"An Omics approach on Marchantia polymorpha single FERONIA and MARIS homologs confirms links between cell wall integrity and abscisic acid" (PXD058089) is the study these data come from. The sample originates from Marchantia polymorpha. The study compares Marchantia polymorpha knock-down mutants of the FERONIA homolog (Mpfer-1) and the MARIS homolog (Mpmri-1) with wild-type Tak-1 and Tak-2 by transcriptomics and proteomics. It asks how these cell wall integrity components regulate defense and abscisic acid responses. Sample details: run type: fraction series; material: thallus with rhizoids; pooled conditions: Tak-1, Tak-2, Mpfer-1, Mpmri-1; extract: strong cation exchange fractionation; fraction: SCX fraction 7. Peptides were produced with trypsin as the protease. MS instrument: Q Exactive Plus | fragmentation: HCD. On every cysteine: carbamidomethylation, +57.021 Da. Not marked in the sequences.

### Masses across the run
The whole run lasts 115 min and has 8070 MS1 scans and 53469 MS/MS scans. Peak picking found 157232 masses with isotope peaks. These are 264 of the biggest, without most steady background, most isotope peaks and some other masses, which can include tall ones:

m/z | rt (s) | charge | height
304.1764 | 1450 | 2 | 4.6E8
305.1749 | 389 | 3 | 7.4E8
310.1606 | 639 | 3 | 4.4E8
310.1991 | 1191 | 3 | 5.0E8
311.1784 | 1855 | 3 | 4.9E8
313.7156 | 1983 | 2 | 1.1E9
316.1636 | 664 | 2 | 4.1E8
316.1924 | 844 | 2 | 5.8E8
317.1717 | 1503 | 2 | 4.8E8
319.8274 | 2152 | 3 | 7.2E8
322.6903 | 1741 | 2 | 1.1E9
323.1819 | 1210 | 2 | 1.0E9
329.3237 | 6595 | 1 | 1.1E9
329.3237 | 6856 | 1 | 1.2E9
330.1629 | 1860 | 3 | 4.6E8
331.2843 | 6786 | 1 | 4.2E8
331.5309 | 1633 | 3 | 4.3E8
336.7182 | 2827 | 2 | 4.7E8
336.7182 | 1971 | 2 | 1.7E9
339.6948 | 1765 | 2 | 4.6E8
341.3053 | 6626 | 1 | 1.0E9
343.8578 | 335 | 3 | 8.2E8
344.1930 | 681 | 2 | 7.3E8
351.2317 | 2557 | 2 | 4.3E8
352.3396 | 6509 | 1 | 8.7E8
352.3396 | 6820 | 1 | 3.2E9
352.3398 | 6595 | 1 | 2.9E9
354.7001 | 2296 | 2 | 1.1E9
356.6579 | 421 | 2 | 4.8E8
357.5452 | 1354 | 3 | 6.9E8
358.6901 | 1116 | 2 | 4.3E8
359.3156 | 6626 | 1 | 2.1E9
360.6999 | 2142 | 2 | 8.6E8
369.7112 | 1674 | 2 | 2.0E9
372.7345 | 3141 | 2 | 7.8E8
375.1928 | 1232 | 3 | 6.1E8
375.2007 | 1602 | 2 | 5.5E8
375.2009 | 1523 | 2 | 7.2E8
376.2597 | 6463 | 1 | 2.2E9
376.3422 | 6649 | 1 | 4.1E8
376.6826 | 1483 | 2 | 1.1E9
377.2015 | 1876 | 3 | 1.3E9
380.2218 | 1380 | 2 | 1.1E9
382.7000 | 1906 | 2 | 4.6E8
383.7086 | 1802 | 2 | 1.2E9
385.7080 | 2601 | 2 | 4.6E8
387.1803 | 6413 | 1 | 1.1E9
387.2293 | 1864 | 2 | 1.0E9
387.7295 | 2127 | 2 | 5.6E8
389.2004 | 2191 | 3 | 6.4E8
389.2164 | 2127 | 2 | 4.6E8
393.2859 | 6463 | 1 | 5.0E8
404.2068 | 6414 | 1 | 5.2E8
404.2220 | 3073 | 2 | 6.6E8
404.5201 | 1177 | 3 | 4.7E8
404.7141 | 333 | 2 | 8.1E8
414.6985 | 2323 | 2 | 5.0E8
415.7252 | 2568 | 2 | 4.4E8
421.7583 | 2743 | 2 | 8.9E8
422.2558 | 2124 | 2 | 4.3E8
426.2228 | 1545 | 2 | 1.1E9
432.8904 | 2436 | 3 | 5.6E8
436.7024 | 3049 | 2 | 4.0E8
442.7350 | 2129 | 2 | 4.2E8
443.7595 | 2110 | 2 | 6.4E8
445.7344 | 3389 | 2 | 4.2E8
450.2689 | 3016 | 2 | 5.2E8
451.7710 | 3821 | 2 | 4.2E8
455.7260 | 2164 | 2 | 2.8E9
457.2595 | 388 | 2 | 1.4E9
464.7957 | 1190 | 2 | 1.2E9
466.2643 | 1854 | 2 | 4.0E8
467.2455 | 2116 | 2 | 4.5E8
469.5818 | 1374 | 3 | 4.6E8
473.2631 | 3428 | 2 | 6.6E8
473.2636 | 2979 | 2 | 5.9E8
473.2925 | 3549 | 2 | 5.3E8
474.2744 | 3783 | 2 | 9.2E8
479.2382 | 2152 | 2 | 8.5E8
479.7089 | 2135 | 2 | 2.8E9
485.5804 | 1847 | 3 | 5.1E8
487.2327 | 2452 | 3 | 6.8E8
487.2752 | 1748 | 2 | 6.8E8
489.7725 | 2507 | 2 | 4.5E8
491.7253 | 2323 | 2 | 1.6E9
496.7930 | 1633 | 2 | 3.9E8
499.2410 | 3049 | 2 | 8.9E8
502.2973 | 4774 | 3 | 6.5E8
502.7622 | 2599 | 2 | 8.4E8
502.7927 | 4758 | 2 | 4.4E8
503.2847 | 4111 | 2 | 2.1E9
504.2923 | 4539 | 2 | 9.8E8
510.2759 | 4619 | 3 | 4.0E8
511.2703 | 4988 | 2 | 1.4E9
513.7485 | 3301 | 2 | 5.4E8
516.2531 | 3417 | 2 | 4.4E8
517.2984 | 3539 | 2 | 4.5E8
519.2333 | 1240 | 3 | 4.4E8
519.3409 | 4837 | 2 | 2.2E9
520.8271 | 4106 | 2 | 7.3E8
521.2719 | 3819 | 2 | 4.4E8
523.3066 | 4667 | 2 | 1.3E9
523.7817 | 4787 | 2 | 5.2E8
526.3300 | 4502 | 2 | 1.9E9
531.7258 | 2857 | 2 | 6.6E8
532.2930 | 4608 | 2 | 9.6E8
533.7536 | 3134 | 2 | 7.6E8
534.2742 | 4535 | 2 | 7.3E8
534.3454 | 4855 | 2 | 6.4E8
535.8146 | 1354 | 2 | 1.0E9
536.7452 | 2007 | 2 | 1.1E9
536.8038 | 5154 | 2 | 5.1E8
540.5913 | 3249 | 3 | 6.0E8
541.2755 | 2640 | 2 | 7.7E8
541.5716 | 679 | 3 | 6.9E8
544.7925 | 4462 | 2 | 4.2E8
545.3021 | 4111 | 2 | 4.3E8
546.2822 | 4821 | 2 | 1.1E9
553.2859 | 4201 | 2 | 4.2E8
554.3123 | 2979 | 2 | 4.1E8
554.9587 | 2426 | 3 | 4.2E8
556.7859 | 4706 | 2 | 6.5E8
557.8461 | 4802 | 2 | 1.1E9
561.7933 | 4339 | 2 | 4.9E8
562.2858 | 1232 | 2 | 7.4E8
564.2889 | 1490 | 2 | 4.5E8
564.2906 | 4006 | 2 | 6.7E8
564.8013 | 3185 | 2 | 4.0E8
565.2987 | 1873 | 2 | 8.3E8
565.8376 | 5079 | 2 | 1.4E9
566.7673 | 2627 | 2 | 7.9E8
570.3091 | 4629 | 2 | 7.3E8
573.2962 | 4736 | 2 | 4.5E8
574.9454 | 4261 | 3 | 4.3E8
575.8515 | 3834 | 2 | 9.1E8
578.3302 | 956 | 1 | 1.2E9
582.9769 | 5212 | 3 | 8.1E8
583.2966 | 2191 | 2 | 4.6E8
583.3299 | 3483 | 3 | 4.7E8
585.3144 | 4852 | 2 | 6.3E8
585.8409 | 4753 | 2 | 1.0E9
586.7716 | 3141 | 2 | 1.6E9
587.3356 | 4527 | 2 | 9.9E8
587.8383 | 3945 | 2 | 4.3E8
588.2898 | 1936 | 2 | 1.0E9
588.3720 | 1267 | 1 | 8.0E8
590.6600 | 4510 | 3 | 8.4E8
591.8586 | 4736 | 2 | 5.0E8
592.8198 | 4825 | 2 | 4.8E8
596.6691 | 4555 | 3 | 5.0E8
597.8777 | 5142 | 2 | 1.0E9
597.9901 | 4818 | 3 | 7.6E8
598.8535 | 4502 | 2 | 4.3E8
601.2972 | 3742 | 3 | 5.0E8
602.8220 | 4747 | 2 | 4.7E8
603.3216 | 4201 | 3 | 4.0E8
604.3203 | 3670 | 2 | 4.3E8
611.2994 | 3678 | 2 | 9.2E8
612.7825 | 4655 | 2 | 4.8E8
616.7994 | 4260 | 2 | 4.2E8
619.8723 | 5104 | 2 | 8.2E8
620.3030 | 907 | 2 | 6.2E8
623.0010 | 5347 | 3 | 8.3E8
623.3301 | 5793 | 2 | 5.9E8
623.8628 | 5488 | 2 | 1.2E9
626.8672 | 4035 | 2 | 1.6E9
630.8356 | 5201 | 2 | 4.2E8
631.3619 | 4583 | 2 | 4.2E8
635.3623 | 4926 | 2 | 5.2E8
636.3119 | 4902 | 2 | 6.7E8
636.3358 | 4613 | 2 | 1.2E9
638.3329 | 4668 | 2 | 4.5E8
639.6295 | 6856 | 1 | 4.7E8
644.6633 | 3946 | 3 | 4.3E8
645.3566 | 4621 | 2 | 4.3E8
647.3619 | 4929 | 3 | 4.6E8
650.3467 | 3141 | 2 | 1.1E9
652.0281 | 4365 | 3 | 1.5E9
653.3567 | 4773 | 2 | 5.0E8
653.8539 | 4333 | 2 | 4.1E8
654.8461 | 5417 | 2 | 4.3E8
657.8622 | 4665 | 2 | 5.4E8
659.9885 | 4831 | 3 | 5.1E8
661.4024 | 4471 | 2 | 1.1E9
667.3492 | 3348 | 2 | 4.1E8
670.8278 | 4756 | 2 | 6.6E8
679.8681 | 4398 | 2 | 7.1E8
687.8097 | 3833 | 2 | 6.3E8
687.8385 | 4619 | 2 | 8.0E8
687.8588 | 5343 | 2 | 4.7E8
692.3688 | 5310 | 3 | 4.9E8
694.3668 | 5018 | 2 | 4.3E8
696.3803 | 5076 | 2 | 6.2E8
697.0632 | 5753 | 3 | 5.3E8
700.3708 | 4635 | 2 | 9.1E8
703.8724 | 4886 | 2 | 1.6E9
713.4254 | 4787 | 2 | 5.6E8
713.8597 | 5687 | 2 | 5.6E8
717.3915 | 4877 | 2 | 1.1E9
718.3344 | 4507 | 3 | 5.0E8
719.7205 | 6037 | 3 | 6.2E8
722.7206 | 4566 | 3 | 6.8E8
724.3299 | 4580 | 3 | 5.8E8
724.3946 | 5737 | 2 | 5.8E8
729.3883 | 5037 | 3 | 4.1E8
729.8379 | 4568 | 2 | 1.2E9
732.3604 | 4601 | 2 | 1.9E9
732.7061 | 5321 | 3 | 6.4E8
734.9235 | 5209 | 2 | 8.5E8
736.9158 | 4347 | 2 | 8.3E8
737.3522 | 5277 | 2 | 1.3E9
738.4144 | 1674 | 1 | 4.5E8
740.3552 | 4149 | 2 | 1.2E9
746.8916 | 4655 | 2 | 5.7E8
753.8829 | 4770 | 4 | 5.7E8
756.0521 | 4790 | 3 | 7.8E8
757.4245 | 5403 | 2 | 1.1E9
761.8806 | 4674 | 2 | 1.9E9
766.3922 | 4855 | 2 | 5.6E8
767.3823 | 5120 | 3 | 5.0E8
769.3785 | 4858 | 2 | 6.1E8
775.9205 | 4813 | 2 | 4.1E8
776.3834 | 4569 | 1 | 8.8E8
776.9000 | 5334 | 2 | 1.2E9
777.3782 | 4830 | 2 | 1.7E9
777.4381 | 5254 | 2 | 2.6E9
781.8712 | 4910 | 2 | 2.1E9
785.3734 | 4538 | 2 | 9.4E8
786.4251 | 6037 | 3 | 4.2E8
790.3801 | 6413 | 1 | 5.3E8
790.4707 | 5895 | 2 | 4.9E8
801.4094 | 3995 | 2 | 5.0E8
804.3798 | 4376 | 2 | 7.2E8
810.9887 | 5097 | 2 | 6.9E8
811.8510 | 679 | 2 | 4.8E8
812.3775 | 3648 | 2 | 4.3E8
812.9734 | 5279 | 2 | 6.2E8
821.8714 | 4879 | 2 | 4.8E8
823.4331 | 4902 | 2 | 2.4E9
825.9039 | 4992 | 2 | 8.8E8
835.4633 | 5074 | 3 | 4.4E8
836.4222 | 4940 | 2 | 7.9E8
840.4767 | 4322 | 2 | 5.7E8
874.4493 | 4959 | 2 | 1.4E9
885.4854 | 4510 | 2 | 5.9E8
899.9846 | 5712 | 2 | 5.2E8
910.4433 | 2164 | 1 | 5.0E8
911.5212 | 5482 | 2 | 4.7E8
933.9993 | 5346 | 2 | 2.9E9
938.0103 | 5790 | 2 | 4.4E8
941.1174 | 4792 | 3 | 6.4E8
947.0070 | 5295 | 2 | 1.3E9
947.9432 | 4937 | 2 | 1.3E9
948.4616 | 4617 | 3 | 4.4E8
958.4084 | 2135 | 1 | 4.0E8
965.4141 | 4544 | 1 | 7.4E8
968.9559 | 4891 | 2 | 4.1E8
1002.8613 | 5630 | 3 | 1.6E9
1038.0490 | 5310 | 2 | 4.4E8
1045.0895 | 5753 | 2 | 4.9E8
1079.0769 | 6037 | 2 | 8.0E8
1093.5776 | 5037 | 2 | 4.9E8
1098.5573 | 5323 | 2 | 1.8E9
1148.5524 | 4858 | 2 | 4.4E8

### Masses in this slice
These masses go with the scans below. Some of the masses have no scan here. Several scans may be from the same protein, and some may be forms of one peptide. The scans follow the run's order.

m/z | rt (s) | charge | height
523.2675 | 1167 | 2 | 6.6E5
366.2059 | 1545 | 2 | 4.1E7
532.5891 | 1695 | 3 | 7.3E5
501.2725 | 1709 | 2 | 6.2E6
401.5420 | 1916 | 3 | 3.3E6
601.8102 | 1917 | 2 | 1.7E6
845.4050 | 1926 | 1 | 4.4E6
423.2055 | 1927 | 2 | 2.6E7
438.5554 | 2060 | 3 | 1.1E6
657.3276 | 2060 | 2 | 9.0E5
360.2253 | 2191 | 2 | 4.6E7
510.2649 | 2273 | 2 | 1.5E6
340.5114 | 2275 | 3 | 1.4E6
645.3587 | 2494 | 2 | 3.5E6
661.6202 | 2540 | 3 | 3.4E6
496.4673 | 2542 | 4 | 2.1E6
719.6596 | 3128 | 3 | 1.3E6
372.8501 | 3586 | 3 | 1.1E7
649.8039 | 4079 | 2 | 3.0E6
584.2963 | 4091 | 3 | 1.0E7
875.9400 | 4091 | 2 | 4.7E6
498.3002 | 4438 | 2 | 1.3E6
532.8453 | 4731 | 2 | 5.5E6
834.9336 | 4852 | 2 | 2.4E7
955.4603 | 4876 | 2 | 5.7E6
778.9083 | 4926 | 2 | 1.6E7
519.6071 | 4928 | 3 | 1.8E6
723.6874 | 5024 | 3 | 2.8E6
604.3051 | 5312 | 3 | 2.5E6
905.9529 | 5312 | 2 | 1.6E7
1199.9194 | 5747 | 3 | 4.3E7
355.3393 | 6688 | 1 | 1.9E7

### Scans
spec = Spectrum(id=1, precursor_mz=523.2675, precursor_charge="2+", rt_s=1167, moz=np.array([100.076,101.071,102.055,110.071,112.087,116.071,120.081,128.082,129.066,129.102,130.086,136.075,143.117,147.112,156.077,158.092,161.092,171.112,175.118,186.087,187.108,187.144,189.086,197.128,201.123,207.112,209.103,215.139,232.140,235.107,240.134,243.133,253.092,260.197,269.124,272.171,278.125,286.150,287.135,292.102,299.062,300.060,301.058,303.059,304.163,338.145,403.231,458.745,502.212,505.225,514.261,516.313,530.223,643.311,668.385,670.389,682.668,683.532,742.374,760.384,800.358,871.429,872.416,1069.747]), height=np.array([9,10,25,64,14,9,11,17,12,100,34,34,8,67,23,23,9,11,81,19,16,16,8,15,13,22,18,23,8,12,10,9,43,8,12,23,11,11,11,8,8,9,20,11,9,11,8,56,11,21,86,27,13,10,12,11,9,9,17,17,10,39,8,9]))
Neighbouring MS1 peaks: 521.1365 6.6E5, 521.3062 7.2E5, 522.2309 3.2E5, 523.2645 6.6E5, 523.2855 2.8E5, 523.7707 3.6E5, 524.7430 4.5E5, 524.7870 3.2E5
Peak identities: 102.06: a1 | 112.09: immonium R-NH3 | 158.09: y1-NH3 | 175.12: y1 | 269.12: b2-NH3 | 286.15: b2 | 287.14: y2-NH3 | 304.16: y2 | 403.23: y3 | 458.75: y7++ | 514.26: prec-H2O++ | 516.31: y4 | 530.22: b4 | 643.31: b5 | 742.37: b6 | 760.38: y6 | 871.43: b7
Suggested sequence: EREDLVER
Chance of being right: 99%
From: Golgin-84 (Mp_6g16000, A0AAF6BSJ7)

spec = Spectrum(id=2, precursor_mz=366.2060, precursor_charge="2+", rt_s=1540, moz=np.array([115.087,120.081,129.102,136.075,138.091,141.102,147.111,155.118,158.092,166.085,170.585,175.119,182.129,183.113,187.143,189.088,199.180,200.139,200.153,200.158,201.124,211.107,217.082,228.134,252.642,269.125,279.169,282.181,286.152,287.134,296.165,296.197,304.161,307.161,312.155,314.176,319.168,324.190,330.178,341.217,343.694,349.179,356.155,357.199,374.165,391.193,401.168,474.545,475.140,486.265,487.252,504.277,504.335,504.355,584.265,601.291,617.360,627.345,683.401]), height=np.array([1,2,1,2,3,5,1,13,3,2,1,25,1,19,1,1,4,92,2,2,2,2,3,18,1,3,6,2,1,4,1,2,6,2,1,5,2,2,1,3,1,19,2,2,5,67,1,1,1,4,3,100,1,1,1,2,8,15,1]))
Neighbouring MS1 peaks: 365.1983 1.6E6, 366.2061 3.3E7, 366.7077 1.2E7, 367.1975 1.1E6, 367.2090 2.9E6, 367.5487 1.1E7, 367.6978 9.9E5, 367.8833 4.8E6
Peak identities: 158.09: y1-NH3 | 175.12: y1 | 183.11: int(IS-H2O) | 189.09: int(SE-CO) | 200.14: a3 | 201.12: int(IS) | 217.08: int(SE) | 228.13: b3 | 252.64: y4++ | 286.15: y2-H2O | 287.13: y2-NH3 | 304.16: y2 | 341.22: b4 | 357.20: prec-H2O++ | 374.17: y3-NH3 | 391.19: y3 | 486.27: y4-H2O | 487.25: y4-NH3 | 504.28: y4
Suggested sequence: AVGISER
Chance of being right: 35%
From: HhH-GPD domain-containing protein (Mp_1g03830, A0AAF6AL86), if the peptide is right

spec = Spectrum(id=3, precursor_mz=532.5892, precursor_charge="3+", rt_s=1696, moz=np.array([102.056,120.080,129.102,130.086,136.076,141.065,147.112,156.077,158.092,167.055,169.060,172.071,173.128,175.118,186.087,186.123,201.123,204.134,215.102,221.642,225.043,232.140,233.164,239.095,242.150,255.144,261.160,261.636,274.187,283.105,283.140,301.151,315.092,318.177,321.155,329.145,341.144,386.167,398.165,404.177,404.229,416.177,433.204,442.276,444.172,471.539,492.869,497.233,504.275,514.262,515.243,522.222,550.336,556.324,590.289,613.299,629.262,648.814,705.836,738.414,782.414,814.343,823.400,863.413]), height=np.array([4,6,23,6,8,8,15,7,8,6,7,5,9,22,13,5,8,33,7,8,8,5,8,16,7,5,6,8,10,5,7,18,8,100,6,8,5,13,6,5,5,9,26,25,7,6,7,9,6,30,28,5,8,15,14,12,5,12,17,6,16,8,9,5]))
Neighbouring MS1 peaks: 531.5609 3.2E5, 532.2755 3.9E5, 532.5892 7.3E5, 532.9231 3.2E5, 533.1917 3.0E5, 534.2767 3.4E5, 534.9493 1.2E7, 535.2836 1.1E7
Peak identities: 102.06: immonium E | 158.09: a2 | 169.06: b2-NH3 | 175.12: y1 | 186.09: b2 | 221.64: y4++ | 232.14: y2 | 283.11: b3-NH3 | 341.14: int(PEN) | 442.28: y4 | 556.32: y5 | 613.30: y11++ | 648.81: y12++ | 705.84: y13++ | 782.41: y7 | 814.34: b8
Suggested sequence: ANNAGRDDPENPIGR
Chance of being right: 99%
From: Golgin-84 (Mp_6g16000, A0AAF6BSJ7)

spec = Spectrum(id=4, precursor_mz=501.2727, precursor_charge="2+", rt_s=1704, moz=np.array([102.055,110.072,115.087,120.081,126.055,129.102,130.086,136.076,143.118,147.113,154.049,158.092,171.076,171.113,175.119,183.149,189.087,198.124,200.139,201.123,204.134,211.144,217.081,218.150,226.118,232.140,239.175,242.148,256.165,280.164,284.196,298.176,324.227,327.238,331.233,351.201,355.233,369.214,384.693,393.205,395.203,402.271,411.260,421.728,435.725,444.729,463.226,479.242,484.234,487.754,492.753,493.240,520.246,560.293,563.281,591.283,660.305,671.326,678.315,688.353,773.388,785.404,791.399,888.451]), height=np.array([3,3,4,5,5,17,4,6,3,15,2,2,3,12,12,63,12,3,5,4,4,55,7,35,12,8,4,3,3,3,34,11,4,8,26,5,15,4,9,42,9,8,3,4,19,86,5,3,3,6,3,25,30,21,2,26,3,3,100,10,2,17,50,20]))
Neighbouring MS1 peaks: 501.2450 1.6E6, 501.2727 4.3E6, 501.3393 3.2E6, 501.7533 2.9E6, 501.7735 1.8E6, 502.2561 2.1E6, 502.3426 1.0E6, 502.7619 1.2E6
Peak identities: 158.09: y1-NH3 | 175.12: y1 | 183.15: a2 | 201.12: int(LS) | 211.14: b2 | 280.16: int(PLS-H2O) | 298.18: int(PLS) | 324.23: b3 | 369.21: int(PLSA) | 411.26: b4 | 435.73: y10-H2O++ | 444.73: y10++ | 463.23: y5 | 520.25: y6 | 591.28: y7 | 660.31: y8-H2O | 678.32: y8 | 773.39: y9-H2O | 791.40: y9 | 888.45: y10
Suggested sequence: IPLSAGGSGSR
Chance of being right: 99%
From: Wbp11/ELF5/Saf1 N-terminal domain-containing protein (AXG93_40s1150, A0A176WBL2)

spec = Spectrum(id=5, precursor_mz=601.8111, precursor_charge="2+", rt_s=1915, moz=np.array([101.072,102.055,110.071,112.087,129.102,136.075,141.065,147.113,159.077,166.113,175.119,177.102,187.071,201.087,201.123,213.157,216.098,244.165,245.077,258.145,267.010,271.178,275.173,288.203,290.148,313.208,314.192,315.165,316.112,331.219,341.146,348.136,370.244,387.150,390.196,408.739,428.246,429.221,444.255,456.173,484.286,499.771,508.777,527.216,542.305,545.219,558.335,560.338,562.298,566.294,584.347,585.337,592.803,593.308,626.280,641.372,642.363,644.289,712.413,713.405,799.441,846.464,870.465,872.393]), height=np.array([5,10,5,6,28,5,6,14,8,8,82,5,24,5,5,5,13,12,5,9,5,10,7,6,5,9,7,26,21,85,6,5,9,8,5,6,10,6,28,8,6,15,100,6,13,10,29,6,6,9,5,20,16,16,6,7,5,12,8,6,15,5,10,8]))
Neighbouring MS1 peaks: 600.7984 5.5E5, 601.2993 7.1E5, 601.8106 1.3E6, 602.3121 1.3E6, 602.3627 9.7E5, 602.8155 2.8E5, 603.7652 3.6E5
Peak identities: 102.06: immonium E | 112.09: immonium R-NH3 | 159.08: a2 | 175.12: y1 | 187.07: b2 | 201.09: int(EA) | 213.16: int(VI) | 245.08: int(DE) | 258.15: int(SAV) | 313.21: y2-H2O | 314.19: y2-NH3 | 316.11: b3 | 331.22: y2 | 387.15: b4 | 408.74: y7++ | 429.22: y3-NH3 | 444.26: y8++ | 456.17: b5-H2O | 484.29: int(VIDR) | 499.77: y9-H2O++ | 508.78: y9++ | 542.31: y4-NH3 | 545.22: b6 | 566.29: y10++ | 592.80: prec-H2O++ | 593.31: prec-H2O++ isotope | 626.28: b7-H2O | 641.37: y5-NH3 | 644.29: b7 | 712.41: y6-NH3 | 799.44: y7-NH3 | 872.39: b9
Suggested sequence: ADEASAVIDRR
Chance of being right: 99%
From: Ankyrin repeat domain-containing protein (AXG93_2528s1280, A0A176WR35)

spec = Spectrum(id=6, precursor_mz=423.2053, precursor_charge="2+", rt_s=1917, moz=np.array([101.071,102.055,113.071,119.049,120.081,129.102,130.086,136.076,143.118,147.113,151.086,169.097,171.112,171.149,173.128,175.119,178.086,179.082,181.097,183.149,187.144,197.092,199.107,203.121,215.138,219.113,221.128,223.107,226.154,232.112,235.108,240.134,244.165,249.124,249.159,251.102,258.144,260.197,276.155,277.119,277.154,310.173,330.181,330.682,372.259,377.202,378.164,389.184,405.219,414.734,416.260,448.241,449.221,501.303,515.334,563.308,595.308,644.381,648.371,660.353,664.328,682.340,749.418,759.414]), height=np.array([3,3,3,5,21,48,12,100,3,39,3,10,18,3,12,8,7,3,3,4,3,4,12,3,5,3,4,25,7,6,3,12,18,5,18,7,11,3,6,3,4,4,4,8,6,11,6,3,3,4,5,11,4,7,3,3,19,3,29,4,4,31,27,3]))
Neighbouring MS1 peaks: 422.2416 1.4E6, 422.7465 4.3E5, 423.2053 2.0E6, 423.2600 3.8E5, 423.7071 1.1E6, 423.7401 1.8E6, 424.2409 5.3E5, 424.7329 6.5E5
Peak identities: 102.06: immonium E | 120.08: immonium F | 129.10: y1-H2O | 130.09: y1-NH3 | 136.08: immonium Y | 147.11: y1 | 219.11: int(FA) | 223.11: a2 | 235.11: int(SF) | 251.10: b2 | 258.14: y2-H2O | 276.16: y2 | 377.20: y3 | 448.24: y4 | 595.31: y5 | 664.33: y6-H2O | 682.34: y6
Suggested sequence: YSFATEK
Chance of being right: 99%
From: Uncharacterized protein (AXG93_3340s1180, A0A176VTT0)

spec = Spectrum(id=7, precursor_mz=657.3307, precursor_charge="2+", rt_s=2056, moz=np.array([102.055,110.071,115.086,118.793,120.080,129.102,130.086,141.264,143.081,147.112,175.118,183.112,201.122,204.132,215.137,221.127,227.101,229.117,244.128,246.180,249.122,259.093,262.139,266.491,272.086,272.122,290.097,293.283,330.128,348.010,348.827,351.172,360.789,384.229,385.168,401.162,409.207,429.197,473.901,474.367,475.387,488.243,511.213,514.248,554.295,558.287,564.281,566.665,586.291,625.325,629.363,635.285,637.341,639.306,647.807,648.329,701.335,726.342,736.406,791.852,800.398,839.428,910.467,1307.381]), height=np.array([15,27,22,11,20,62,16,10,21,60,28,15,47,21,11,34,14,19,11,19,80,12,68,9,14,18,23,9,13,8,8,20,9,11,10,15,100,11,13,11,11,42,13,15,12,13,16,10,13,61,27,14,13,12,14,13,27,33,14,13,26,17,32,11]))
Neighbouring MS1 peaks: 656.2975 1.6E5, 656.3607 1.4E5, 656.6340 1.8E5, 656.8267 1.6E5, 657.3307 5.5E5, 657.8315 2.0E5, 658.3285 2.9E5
Peak identities: 102.06: immonium E | 110.07: immonium H | 115.09: a2 | 129.10: y1-H2O | 130.09: y1-NH3 | 143.08: b2 | 147.11: y1 | 204.13: y2 | 244.13: a3 | 272.12: b3 | 330.13: int(AEE) | 351.17: y3 | 401.16: b4 | 514.25: b5 | 564.28: y5 | 586.29: y10++ | 625.33: prec-CH4SO++ | 637.34: y6-CH4SO | 648.33: prec-H2O++ | 701.34: y6 | 736.41: y7-CH4SO | 800.40: y7
Suggested sequence: AAEELVHNVM[Oxidation]GK
Chance of being right: 99%
From: HD/PDEase domain-containing protein (Mp_3g05870, A0AAF6AXU7)

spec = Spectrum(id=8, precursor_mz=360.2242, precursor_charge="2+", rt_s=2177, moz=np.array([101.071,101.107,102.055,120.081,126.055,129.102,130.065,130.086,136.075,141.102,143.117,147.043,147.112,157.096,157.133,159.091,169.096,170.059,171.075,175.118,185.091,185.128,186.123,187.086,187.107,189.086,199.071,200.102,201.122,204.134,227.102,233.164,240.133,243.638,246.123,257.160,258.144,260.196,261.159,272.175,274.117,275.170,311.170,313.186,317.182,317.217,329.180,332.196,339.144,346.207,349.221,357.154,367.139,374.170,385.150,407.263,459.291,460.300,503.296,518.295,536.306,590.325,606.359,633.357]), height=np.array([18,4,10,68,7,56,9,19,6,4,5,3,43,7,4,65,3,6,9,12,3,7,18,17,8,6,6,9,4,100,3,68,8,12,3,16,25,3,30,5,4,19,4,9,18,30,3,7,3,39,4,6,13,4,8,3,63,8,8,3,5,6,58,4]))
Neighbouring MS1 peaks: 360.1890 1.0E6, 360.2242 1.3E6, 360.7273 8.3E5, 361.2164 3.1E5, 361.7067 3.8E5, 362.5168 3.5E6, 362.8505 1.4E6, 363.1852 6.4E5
Peak identities: none made
Suggested sequence: no confident match

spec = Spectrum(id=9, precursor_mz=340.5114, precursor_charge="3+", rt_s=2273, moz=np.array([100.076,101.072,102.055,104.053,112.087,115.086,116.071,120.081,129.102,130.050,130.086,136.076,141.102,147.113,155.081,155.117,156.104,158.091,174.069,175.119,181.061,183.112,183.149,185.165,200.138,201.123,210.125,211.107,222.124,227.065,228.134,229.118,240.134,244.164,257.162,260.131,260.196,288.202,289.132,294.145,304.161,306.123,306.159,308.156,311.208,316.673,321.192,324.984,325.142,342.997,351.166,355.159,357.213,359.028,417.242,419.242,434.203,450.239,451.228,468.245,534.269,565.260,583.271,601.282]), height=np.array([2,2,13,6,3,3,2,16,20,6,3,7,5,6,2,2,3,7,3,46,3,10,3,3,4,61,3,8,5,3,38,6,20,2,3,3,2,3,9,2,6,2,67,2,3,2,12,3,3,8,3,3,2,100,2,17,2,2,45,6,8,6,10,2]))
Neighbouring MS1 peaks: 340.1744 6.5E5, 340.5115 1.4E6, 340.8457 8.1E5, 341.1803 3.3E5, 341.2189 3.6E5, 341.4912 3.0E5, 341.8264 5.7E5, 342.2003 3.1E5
Peak identities: 102.06: a1 | 104.05: immonium M | 112.09: immonium R-NH3 | 158.09: y1-NH3 | 175.12: y1 | 210.13: y3++ | 240.13: b2-H2O | 289.13: y2-NH3 | 306.16: y2 | 357.21: b3 | 419.24: y3 | 468.25: b4-H2O | 534.27: y4 | 583.27: b5-H2O | 601.28: b5
Suggested sequence: EKVEDLMR
Chance of being right: 99%
From: Uncharacterized protein (AXG93_2528s1980, A0A176WNV0)

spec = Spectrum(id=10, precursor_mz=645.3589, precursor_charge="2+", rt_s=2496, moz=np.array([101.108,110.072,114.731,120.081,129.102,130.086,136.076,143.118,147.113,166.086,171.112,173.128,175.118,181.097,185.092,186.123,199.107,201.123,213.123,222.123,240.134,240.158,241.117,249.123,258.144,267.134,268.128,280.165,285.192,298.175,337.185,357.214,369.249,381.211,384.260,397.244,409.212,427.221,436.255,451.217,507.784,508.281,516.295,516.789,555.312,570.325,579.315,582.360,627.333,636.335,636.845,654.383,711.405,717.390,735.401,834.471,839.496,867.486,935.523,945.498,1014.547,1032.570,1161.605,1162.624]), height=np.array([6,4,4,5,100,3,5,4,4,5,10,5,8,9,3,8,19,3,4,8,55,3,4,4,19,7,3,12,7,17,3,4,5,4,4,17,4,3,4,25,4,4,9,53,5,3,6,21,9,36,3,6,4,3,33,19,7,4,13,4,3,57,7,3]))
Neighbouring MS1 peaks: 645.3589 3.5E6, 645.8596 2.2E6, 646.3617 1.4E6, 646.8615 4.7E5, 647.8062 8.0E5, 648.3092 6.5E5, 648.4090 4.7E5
Peak identities: none made
Suggested sequence: not identified

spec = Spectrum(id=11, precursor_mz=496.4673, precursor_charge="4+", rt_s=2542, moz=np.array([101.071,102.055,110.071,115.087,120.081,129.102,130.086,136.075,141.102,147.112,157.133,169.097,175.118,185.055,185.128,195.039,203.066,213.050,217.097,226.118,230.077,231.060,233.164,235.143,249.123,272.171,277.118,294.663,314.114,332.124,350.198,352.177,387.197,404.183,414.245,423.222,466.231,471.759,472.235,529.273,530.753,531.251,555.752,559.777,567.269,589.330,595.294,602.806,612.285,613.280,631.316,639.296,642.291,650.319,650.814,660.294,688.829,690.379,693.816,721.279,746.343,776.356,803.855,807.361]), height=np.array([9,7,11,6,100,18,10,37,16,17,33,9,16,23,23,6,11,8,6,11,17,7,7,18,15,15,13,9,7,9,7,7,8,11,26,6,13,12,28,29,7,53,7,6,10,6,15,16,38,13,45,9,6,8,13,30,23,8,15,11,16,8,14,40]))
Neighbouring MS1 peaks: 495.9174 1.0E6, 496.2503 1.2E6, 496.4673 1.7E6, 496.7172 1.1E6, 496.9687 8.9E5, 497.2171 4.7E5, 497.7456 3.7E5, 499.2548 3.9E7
Peak identities: 120.08: immonium F | 129.10: y1-H2O | 130.09: y1-NH3 | 147.11: y1 | 213.05: b2-NH3 | 230.08: b2 | 414.25: y7++ | 471.76: y8++ | 529.27: y9++ | 602.81: y10++ | 631.32: y11++ | 688.83: y12++ | 746.34: y13++ | 803.86: y14++
Suggested sequence: DNFDDDGFDDSRPRPSK
Chance of being right: 99%
From: Ankyrin repeat domain-containing protein (AXG93_2528s1280, A0A176WR35)

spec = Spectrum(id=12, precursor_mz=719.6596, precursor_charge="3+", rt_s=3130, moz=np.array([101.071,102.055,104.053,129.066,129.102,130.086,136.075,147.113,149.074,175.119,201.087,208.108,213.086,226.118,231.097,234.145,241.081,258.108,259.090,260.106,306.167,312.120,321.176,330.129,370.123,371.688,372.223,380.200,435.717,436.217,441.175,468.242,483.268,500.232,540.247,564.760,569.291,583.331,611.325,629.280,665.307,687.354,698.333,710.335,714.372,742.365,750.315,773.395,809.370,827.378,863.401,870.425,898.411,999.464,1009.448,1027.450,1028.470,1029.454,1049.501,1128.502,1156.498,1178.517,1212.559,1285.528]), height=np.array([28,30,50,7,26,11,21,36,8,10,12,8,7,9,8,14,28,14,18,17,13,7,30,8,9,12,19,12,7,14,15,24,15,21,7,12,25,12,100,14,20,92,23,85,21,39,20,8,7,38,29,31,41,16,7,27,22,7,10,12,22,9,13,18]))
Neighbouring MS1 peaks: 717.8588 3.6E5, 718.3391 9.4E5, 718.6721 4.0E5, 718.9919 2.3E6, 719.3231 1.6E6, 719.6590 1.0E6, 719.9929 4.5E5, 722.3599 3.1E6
Peak identities: 101.07: immonium Q | 102.06: immonium E | 104.05: immonium M | 129.10: y1-H2O | 130.09: y1-NH3 | 147.11: y1 | 201.09: int(EA) | 213.09: int(ET-H2O) | 231.10: int(ET) | 234.15: y2 | 241.08: int(EE-H2O) | 258.11: int(QE) | 259.09: int(EE) | 260.11: int(QM) | 306.17: b6++ | 312.12: int(EEA-H2O) | 321.18: y3 | 330.13: int(EEA) | 371.69: b7++ | 435.72: b8++ | 436.22: b8++ isotope | 468.24: y4 | 483.27: b5 | 500.23: b9++ | 564.76: b10++ | 569.29: y5 | 583.33: a6 | 611.33: b6 | 629.28: b11++ | 698.33: y6 | 714.37: a7 | 742.37: b7 | 809.37: y7-H2O | 827.38: y7 | 870.43: b8 | 898.41: y8 | 999.46: b9 | 1009.45: y9-H2O | 1027.45: y9 | 1128.50: b10 | 1156.50: y10 | 1285.53: y11
Suggested sequence: RPASAQMQEEEAEETFSSK selected as M+2
Chance of being right: 99%
From: Wbp11/ELF5/Saf1 N-terminal domain-containing protein (AXG93_40s1150, A0A176WBL2)

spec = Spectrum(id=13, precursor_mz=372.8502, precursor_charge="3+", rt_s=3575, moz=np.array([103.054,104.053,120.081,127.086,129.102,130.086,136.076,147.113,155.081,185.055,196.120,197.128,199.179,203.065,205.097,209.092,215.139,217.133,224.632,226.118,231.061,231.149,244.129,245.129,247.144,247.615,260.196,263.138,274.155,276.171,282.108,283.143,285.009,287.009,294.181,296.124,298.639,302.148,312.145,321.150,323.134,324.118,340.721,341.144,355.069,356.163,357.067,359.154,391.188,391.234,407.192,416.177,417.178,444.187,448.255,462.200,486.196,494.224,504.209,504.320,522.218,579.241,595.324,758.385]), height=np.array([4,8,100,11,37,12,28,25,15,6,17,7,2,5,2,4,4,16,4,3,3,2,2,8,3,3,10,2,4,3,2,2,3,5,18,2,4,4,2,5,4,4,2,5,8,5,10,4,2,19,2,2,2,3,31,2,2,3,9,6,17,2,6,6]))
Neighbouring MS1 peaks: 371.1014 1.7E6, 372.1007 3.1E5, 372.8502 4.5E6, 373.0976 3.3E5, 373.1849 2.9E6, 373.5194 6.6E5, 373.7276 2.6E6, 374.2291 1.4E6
Peak identities: 120.08: immonium F | 127.09: int(GP-CO) | 129.10: y1-H2O | 130.09: y1-NH3 | 136.08: immonium Y | 147.11: y1 | 155.08: int(GP) | 196.12: y3++ | 203.07: a2 | 205.10: int(FG) | 217.13: int(PF-CO) | 224.63: y4++ | 231.06: b2 | 244.13: int(DK) | 245.13: int(PF) | 276.17: y2-H2O | 294.18: y2 | 302.15: int(FGP) | 341.14: b3-H2O | 359.15: b3 | 391.23: y3 | 407.19: int(DKY) | 448.26: y4 | 494.22: a4 | 504.21: b4-H2O | 522.22: b4 | 595.32: y5 | 758.39: y6
Suggested sequence: DDKYFGPFK
Chance of being right: 99%
From: Uncharacterized protein (AXG93_3340s1180, A0A176VTT0)

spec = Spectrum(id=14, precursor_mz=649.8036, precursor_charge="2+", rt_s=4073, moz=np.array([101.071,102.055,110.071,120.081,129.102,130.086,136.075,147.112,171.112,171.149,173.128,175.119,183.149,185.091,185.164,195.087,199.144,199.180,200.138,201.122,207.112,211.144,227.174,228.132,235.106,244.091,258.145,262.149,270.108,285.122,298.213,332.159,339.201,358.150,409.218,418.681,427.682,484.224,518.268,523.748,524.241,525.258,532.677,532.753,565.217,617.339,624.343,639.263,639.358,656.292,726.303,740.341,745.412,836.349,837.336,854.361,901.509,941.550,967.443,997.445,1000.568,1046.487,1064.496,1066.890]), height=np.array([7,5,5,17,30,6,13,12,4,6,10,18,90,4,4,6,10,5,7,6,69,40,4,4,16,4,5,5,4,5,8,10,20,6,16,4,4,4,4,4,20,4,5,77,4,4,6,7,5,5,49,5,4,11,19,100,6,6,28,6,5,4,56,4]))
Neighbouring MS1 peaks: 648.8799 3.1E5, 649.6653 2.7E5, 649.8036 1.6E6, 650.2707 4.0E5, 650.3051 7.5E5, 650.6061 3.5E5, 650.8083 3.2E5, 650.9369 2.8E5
Peak identities: 101.07: immonium Q | 120.08: immonium F | 175.12: y1 | 183.15: int(PI-CO) | 207.11: a2 | 211.14: int(PI) | 235.11: b2 | 262.15: y2 | 332.16: b3 | 339.20: int(PIQ) | 409.22: y3 | 418.68: y7-H2O++ | 427.68: y7++ | 484.22: y8++ | 523.75: y9-H2O++ | 524.24: y4 | 532.75: y9++ | 639.26: y5 | 726.30: y6 | 836.35: y7-H2O | 837.34: y7-NH3 | 854.36: y7 | 967.44: y8 | 1046.49: y9-H2O | 1064.50: y9
Suggested sequence: SFPIQSDDFSR
Chance of being right: 99%
From: Uncharacterized protein (AXG93_2528s1980, A0A176WNV0)

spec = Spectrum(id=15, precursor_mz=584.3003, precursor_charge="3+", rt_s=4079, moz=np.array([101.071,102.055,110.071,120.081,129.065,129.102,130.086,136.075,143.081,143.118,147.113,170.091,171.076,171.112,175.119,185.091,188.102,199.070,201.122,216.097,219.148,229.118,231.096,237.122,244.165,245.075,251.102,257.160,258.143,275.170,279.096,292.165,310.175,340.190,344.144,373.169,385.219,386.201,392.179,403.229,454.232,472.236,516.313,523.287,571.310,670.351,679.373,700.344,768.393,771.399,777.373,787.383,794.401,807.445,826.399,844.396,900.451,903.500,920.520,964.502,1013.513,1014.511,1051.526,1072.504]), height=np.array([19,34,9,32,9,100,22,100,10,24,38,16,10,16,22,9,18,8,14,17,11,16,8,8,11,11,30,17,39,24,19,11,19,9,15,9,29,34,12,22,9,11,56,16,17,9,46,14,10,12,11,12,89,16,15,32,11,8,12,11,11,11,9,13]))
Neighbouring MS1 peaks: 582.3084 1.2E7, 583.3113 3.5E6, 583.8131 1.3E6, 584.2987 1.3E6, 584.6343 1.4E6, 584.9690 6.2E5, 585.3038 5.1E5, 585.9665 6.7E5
Peak identities: 101.07: immonium Q | 102.06: immonium E | 129.10: y1-H2O | 130.09: y1-NH3 | 136.08: immonium Y | 143.12: int(GL-CO) | 147.11: y1 | 171.11: int(GL) | 201.12: int(EV-CO) | 229.12: int(EV) | 245.08: int(DE) | 251.10: int(DY-CO) | 257.16: y2-H2O | 258.14: y2-NH3 | 275.17: y2 | 279.10: int(DY) | 340.19: y5++ | 344.14: int(DEV) | 373.17: int(KDE) | 385.22: y3-H2O | 386.20: y3-NH3 | 392.18: int(LDY) | 403.23: y3 | 454.23: b4-H2O | 472.24: b4 | 516.31: y4 | 571.31: b5 | 679.37: y5 | 700.34: b6 | 777.37: y6-NH3 | 787.38: b7 | 794.40: y6 | 826.40: y14++ | 844.40: b8 | 964.50: y8 | 1051.53: y9 | 1072.50: b10
Suggested sequence: VKDEVESGLDYLQQK
Chance of being right: 99%
From: Phospholipid/glycerol acyltransferase domain-containing protein (AXG93_673s1450, A0A176WID5)

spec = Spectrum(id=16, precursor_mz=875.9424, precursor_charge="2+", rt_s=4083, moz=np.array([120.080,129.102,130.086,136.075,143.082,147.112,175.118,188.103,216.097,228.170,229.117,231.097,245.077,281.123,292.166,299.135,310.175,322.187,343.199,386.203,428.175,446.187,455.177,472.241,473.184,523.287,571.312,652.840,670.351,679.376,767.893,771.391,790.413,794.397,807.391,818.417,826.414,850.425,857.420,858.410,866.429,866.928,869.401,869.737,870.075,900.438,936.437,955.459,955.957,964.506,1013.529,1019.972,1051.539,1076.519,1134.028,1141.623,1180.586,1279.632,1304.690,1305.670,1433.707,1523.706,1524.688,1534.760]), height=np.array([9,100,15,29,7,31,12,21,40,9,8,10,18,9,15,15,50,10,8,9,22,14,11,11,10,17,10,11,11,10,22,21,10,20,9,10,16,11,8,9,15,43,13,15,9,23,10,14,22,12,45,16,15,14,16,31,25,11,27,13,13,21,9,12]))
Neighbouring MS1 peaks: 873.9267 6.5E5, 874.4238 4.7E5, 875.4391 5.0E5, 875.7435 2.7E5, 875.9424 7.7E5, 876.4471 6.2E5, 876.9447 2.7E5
Same neutral mass as scan 15, in a different charge state and at about the same time. The peaks in common include that scan's b4, b5, y1, y5, y6, y8, y9 and y14++.
Peak identities: 129.10: y1-H2O | 130.09: y1-NH3 | 136.08: immonium Y | 147.11: y1 | 228.17: b2 | 343.20: b3 | 386.20: y3-NH3 | 472.24: b4 | 473.18: int(DEVE) | 571.31: b5 | 679.38: y5 | 794.40: y6 | 826.41: y14++ | 866.93: prec-H2O++ | 964.51: y8 | 1051.54: y9 | 1180.59: y10 | 1279.63: y11 | 1523.71: y13
Suggested sequence: VKDEVESGLDYLQQK
Chance of being right: 98%
From: Phospholipid/glycerol acyltransferase domain-containing protein (AXG93_673s1450, A0A176WID5)
Another precursor seems to contribute: NTTEYKLETFGGVYK/2 at m/z 875.44, with 216.10: b2 | 310.18: y2 | 446.19: b4 | 523.29: y5 | 670.35: y6 | 850.43: b7 | 900.44: y8 | 1013.53: y9 | 1141.62: y10 | 1304.69: y11

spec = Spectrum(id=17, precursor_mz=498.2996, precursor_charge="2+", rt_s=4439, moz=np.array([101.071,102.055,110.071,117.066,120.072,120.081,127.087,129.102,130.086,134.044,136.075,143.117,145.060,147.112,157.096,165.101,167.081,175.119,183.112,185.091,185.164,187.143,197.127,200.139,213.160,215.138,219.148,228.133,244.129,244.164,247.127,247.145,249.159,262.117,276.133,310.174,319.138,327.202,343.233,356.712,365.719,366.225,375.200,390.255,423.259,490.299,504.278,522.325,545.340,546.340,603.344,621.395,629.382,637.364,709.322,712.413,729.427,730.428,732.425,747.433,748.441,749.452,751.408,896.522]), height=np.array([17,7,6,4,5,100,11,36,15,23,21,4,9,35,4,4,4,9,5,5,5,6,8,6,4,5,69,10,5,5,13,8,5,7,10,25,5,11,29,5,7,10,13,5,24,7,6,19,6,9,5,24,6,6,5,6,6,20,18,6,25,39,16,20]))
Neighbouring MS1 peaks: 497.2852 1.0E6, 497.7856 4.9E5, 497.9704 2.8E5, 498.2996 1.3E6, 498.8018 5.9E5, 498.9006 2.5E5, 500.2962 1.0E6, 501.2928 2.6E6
Peak identities: 101.07: immonium Q | 120.08: immonium F | 129.10: y1-H2O | 130.09: y1-NH3 | 136.08: immonium Y | 147.11: y1 | 185.16: int(VL-CO) | 200.14: int(QV-CO) | 213.16: int(VL) | 219.15: a2 | 228.13: int(QV) | 247.15: b2 | 276.13: int(FQ) | 310.17: y2 | 327.20: int(QVV) | 375.20: b3 | 423.26: y3 | 522.33: y4 | 621.40: y5 | 732.43: y6-NH3 | 749.45: y6 | 896.52: y7
Suggested sequence: VFQVVLYK
Chance of being right: 99%
From: Uncharacterized protein (AXG93_2528s1980, A0A176WNV0)

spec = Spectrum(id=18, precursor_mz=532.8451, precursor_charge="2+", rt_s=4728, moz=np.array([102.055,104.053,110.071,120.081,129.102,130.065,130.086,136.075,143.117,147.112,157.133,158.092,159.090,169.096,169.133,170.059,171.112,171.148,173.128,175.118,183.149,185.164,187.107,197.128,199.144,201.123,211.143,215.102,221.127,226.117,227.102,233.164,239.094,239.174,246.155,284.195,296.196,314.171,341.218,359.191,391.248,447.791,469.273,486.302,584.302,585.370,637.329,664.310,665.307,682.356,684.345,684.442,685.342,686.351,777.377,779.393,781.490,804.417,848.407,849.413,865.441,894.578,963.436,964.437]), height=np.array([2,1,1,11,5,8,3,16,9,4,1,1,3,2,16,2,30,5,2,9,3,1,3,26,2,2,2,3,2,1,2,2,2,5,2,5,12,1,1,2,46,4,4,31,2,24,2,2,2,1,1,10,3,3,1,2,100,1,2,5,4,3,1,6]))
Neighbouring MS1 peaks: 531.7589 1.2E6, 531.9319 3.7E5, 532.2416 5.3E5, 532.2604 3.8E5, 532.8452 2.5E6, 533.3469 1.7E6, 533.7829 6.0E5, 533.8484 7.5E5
Peak identities: 143.12: a2 | 158.09: y1-NH3 | 169.13: int(PV-CO) | 171.11: b2 | 171.15: int(VV-CO) | 175.12: y1 | 183.15: int(IP-CO) | 197.13: int(PV) | 199.14: int(VV) | 211.14: int(IP) | 284.20: b3 | 296.20: int(PVV) | 391.25: y7++ | 447.79: y8++ | 469.27: y4-NH3 | 486.30: y4 | 585.37: y5 | 684.44: y6 | 781.49: y7 | 894.58: y8
Suggested sequence: VAIPVVPTIR
Chance of being right: 99%
From: Ankyrin repeat domain-containing protein (AXG93_2528s1280, A0A176WR35)

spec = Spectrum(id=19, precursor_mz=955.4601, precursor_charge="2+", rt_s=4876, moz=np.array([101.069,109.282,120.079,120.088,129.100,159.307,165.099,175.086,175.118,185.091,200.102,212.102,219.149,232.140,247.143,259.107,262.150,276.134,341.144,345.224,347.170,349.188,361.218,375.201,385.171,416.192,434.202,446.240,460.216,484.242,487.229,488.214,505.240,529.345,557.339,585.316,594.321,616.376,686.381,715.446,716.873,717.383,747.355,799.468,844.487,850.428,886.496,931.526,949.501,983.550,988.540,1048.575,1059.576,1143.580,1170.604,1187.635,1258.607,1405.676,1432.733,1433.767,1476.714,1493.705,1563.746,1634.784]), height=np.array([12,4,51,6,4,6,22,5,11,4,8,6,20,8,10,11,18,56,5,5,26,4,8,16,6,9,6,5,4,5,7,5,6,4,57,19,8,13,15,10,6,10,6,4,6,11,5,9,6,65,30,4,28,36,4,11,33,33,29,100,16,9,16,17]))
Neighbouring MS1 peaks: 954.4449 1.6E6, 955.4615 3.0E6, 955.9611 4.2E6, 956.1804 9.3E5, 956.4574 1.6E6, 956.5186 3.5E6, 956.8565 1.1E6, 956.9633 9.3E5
Peak identities: 101.07: immonium Q | 120.08: immonium F | 175.12: y1 | 185.09: int(PS) | 200.10: int(QA) | 259.11: b2-NH3 | 262.15: y2 | 276.13: b2 | 347.17: b3 | 361.22: y3 | 416.19: b4-H2O | 434.20: b4 | 487.23: b5-H2O | 488.21: b5-NH3 | 505.24: b5 | 557.34: y5 | 686.38: y6 | 799.47: y7 | 886.50: y8 | 983.55: y9 | 1143.58: y10 | 1258.61: y11 | 1405.68: y12 | 1476.71: y13 | 1563.75: y14 | 1634.78: y15
Suggested sequence: FQASAFDCPSLEPVVSR
Chance of being right: 99%
From: Uncharacterized protein (AXG93_2528s1980, A0A176WNV0)

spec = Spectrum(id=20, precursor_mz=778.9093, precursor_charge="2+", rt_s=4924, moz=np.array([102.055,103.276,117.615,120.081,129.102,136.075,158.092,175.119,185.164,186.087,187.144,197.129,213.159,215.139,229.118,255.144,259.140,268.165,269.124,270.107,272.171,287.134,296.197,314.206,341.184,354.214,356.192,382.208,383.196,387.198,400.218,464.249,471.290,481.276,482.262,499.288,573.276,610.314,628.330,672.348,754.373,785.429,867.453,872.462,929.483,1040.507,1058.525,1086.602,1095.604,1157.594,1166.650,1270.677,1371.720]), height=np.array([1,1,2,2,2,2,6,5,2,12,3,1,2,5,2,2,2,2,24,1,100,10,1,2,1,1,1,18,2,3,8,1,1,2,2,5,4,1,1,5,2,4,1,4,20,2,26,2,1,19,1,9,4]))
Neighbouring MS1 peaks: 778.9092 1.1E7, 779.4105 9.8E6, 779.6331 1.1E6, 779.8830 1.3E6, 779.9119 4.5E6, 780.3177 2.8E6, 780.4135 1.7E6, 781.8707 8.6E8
Peak identities: 102.06: immonium E | 158.09: a2 | 175.12: y1 | 185.16: int(LV-CO) | 186.09: b2 | 187.14: int(TL-CO) | 197.13: int(TL-H2O) | 213.16: int(LV) | 215.14: int(TL) | 229.12: int(VE) | 255.14: y2-NH3 | 259.14: a3 | 269.12: b3-H2O | 270.11: b3-NH3 | 272.17: y2 | 287.13: b3 | 296.20: int(TLV-H2O) | 314.21: int(TLV) | 382.21: b4-H2O | 383.20: b4-NH3 | 387.20: y3 | 400.22: b4 | 471.29: a5 | 481.28: b5-H2O | 482.26: b5-NH3 | 499.29: b5 | 573.28: y4 | 610.31: b6-H2O | 628.33: b6 | 672.35: y5 | 754.37: b8-H2O | 785.43: y6 | 867.45: b9-H2O | 872.46: y7 | 929.48: y8 | 1040.51: y9-H2O | 1058.53: y9 | 1157.59: y10 | 1270.68: y11 | 1371.72: y12
Suggested sequence: NATLVEGSLVWDPR
Chance of being right: 99%
From: Uncharacterized protein (AXG93_3340s1180, A0A176VTT0)

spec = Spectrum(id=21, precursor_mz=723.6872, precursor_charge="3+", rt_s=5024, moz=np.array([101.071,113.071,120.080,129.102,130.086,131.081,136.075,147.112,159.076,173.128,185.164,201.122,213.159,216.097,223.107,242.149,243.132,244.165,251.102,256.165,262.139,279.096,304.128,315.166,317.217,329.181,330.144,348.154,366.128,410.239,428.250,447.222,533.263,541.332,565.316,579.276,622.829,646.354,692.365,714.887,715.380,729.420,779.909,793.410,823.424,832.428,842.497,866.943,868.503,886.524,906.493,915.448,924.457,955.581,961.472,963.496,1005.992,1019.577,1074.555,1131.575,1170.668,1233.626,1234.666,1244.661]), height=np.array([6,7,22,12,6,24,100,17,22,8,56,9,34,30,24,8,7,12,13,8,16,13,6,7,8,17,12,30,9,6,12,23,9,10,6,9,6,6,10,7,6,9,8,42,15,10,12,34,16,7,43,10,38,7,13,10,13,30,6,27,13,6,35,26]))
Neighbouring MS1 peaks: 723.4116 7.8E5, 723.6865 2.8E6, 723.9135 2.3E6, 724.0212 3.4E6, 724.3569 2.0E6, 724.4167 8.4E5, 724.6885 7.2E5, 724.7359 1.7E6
Peak identities: 129.10: y1-H2O | 130.09: y1-NH3 | 131.08: a2 | 136.08: immonium Y | 147.11: y1 | 159.08: b2 | 262.14: y2 | 304.13: b3-H2O | 315.17: y5-NH3++ | 366.13: int(SYD) | 428.25: int(NTVL) | 533.26: y4 | 622.83: y10++ | 646.35: y5 | 779.91: y13++ | 823.42: y14++ | 832.43: y6 | 866.94: y15++ | 915.45: y16-H2O++ | 924.46: y16++ | 961.47: y7 | 1005.99: y17++ | 1074.56: y8 | 1131.58: y9 | 1244.66: y10
Suggested sequence: ASYDSSNTVLGLEWIRDDK
Chance of being right: 99%
From: Uncharacterized protein (AXG93_3340s1180, A0A176VTT0)

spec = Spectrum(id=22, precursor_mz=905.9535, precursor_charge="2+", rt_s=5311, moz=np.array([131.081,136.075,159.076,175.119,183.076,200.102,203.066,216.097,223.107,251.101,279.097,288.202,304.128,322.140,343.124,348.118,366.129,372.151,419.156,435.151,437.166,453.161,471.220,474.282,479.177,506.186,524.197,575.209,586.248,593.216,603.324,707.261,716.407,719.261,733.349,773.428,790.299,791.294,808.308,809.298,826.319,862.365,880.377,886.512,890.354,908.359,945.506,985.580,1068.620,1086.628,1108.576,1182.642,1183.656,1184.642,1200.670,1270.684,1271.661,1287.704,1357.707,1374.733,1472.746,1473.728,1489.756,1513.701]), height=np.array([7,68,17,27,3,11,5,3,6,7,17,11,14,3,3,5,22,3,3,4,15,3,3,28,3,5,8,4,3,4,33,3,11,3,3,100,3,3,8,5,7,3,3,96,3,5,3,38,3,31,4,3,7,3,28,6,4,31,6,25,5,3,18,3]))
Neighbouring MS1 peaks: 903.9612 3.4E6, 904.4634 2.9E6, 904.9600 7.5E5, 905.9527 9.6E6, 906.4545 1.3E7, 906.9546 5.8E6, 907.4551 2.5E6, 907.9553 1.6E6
Relative to scan 21, this peptide measures about 358.15 Da lighter. Recurring here: that scan's b2. Shifted by that mass: that scan's y4 to 175.12 (y1 here), y5 to 288.20 (y2 here), y6 to 474.28 (y3 here), y7 to 603.32 (y4 here), y8 to 716.41 (y5 here).
Peak identities: 131.08: a2 | 136.08: immonium Y | 159.08: b2 | 175.12: y1 | 203.07: int(DS) | 216.10: int(NT) | 223.11: int(SY-CO) | 251.10: int(SY) | 279.10: int(YD) | 288.20: y2 | 304.13: b3-H2O | 322.14: b3 | 348.12: int(SYD-H2O) | 366.13: int(SYD) | 419.16: b4-H2O | 437.17: b4 | 453.16: int(SYDS) | 474.28: y3 | 506.19: b5-H2O | 524.20: b5 | 593.22: b6-H2O | 603.32: y4 | 707.26: b7-H2O | 716.41: y5 | 773.43: y6 | 808.31: b8-H2O | 809.30: b8-NH3 | 826.32: b8 | 886.51: y7 | 908.36: b9-NH3 | 985.58: y8 | 1068.62: y9-H2O | 1086.63: y9 | 1200.67: y10 | 1270.68: y11-NH3 | 1287.70: y11 | 1357.71: y12-NH3 | 1374.73: y12 | 1472.75: y13-NH3 | 1489.76: y13
Suggested sequence: ASYDSSNTVLGLEWIR
Chance of being right: 99%
From: Uncharacterized protein (AXG93_3340s1180, A0A176VTT0)

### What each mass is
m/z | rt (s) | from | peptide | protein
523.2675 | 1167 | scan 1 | EREDLVER | Golgin-84 (A0AAF6BSJ7)
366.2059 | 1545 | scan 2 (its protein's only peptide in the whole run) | AVGISER (only a guess) | HhH-GPD domain-containing protein (A0AAF6AL86), if the peptide is right (rests on one peptide)
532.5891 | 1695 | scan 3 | ANNAGRDDPENPIGR | Golgin-84 (A0AAF6BSJ7)
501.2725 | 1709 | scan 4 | IPLSAGGSGSR | Wbp11/ELF5/Saf1 N-terminal domain-containing protein (A0A176WBL2)
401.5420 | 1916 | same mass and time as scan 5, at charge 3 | ADEASAVIDRR | Ankyrin repeat domain-containing protein (A0A176WR35)
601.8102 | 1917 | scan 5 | ADEASAVIDRR | Ankyrin repeat domain-containing protein (A0A176WR35)
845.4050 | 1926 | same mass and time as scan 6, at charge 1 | YSFATEK | Uncharacterized protein (A0A176VTT0)
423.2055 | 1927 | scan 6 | YSFATEK | Uncharacterized protein (A0A176VTT0)
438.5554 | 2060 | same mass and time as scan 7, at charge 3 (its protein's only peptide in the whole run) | AAEELVHNVM[Oxidation]GK | HD/PDEase domain-containing protein (A0AAF6AXU7) (rests on one peptide)
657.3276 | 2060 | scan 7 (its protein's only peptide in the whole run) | AAEELVHNVM[Oxidation]GK | HD/PDEase domain-containing protein (A0AAF6AXU7) (rests on one peptide)
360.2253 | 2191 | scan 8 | not assigned | -
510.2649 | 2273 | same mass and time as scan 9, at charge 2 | EKVEDLMR | Uncharacterized protein (A0A176WNV0)
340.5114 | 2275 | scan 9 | EKVEDLMR | Uncharacterized protein (A0A176WNV0)
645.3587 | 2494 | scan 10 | not assigned | -
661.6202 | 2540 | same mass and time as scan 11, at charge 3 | DNFDDDGFDDSRPRPSK | Ankyrin repeat domain-containing protein (A0A176WR35)
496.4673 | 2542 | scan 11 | DNFDDDGFDDSRPRPSK | Ankyrin repeat domain-containing protein (A0A176WR35)
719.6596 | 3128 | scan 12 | RPASAQMQEEEAEETFSSK selected as M+2 | Wbp11/ELF5/Saf1 N-terminal domain-containing protein (A0A176WBL2)
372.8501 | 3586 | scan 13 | DDKYFGPFK | Uncharacterized protein (A0A176VTT0)
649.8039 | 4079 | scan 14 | SFPIQSDDFSR | Uncharacterized protein (A0A176WNV0)
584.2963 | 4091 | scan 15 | VKDEVESGLDYLQQK | Phospholipid/glycerol acyltransferase domain-containing protein (A0A176WID5)
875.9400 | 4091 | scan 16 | VKDEVESGLDYLQQK | Phospholipid/glycerol acyltransferase domain-containing protein (A0A176WID5)
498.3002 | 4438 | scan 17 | VFQVVLYK | Uncharacterized protein (A0A176WNV0)
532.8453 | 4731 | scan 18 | VAIPVVPTIR | Ankyrin repeat domain-containing protein (A0A176WR35)
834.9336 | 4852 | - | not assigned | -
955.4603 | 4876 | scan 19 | FQASAFDCPSLEPVVSR | Uncharacterized protein (A0A176WNV0)
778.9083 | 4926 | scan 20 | NATLVEGSLVWDPR | Uncharacterized protein (A0A176VTT0)
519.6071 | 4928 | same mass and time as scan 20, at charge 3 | NATLVEGSLVWDPR | Uncharacterized protein (A0A176VTT0)
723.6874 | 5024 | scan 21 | ASYDSSNTVLGLEWIRDDK | Uncharacterized protein (A0A176VTT0)
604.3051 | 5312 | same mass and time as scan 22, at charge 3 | ASYDSSNTVLGLEWIR | Uncharacterized protein (A0A176VTT0)
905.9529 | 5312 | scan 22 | ASYDSSNTVLGLEWIR | Uncharacterized protein (A0A176VTT0)
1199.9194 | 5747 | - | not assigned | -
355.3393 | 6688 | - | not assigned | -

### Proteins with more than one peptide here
- Scans 1 and 3: 2 peptides of Golgin-84 (Mp_6g16000, A0AAF6BSJ7). These scans cover residues 229-243 and 520-527 of its 883 residues.
- Scans 4 and 12: 2 peptides of Wbp11/ELF5/Saf1 N-terminal domain-containing protein (AXG93_40s1150, A0A176WBL2). These scans cover residues 158-168 and 316-334 of its 585 residues.
- Scans 5, 11 and 18: 3 peptides of Ankyrin repeat domain-containing protein (AXG93_2528s1280, A0A176WR35). These scans cover residues 58-68, 358-374 and 596-605 of its 804 residues.
- Scans 6, 13, 20, 21 and 22: 5 peptides of Uncharacterized protein (AXG93_3340s1180, A0A176VTT0). These scans cover residues 228-241, 248-254 and 297-321 of its 346 residues.
- Scans 9, 14, 17 and 19: 4 peptides of Uncharacterized protein (AXG93_2528s1980, A0A176WNV0). These scans cover residues 124-142, 155-171 and 187-194 of its 483 residues.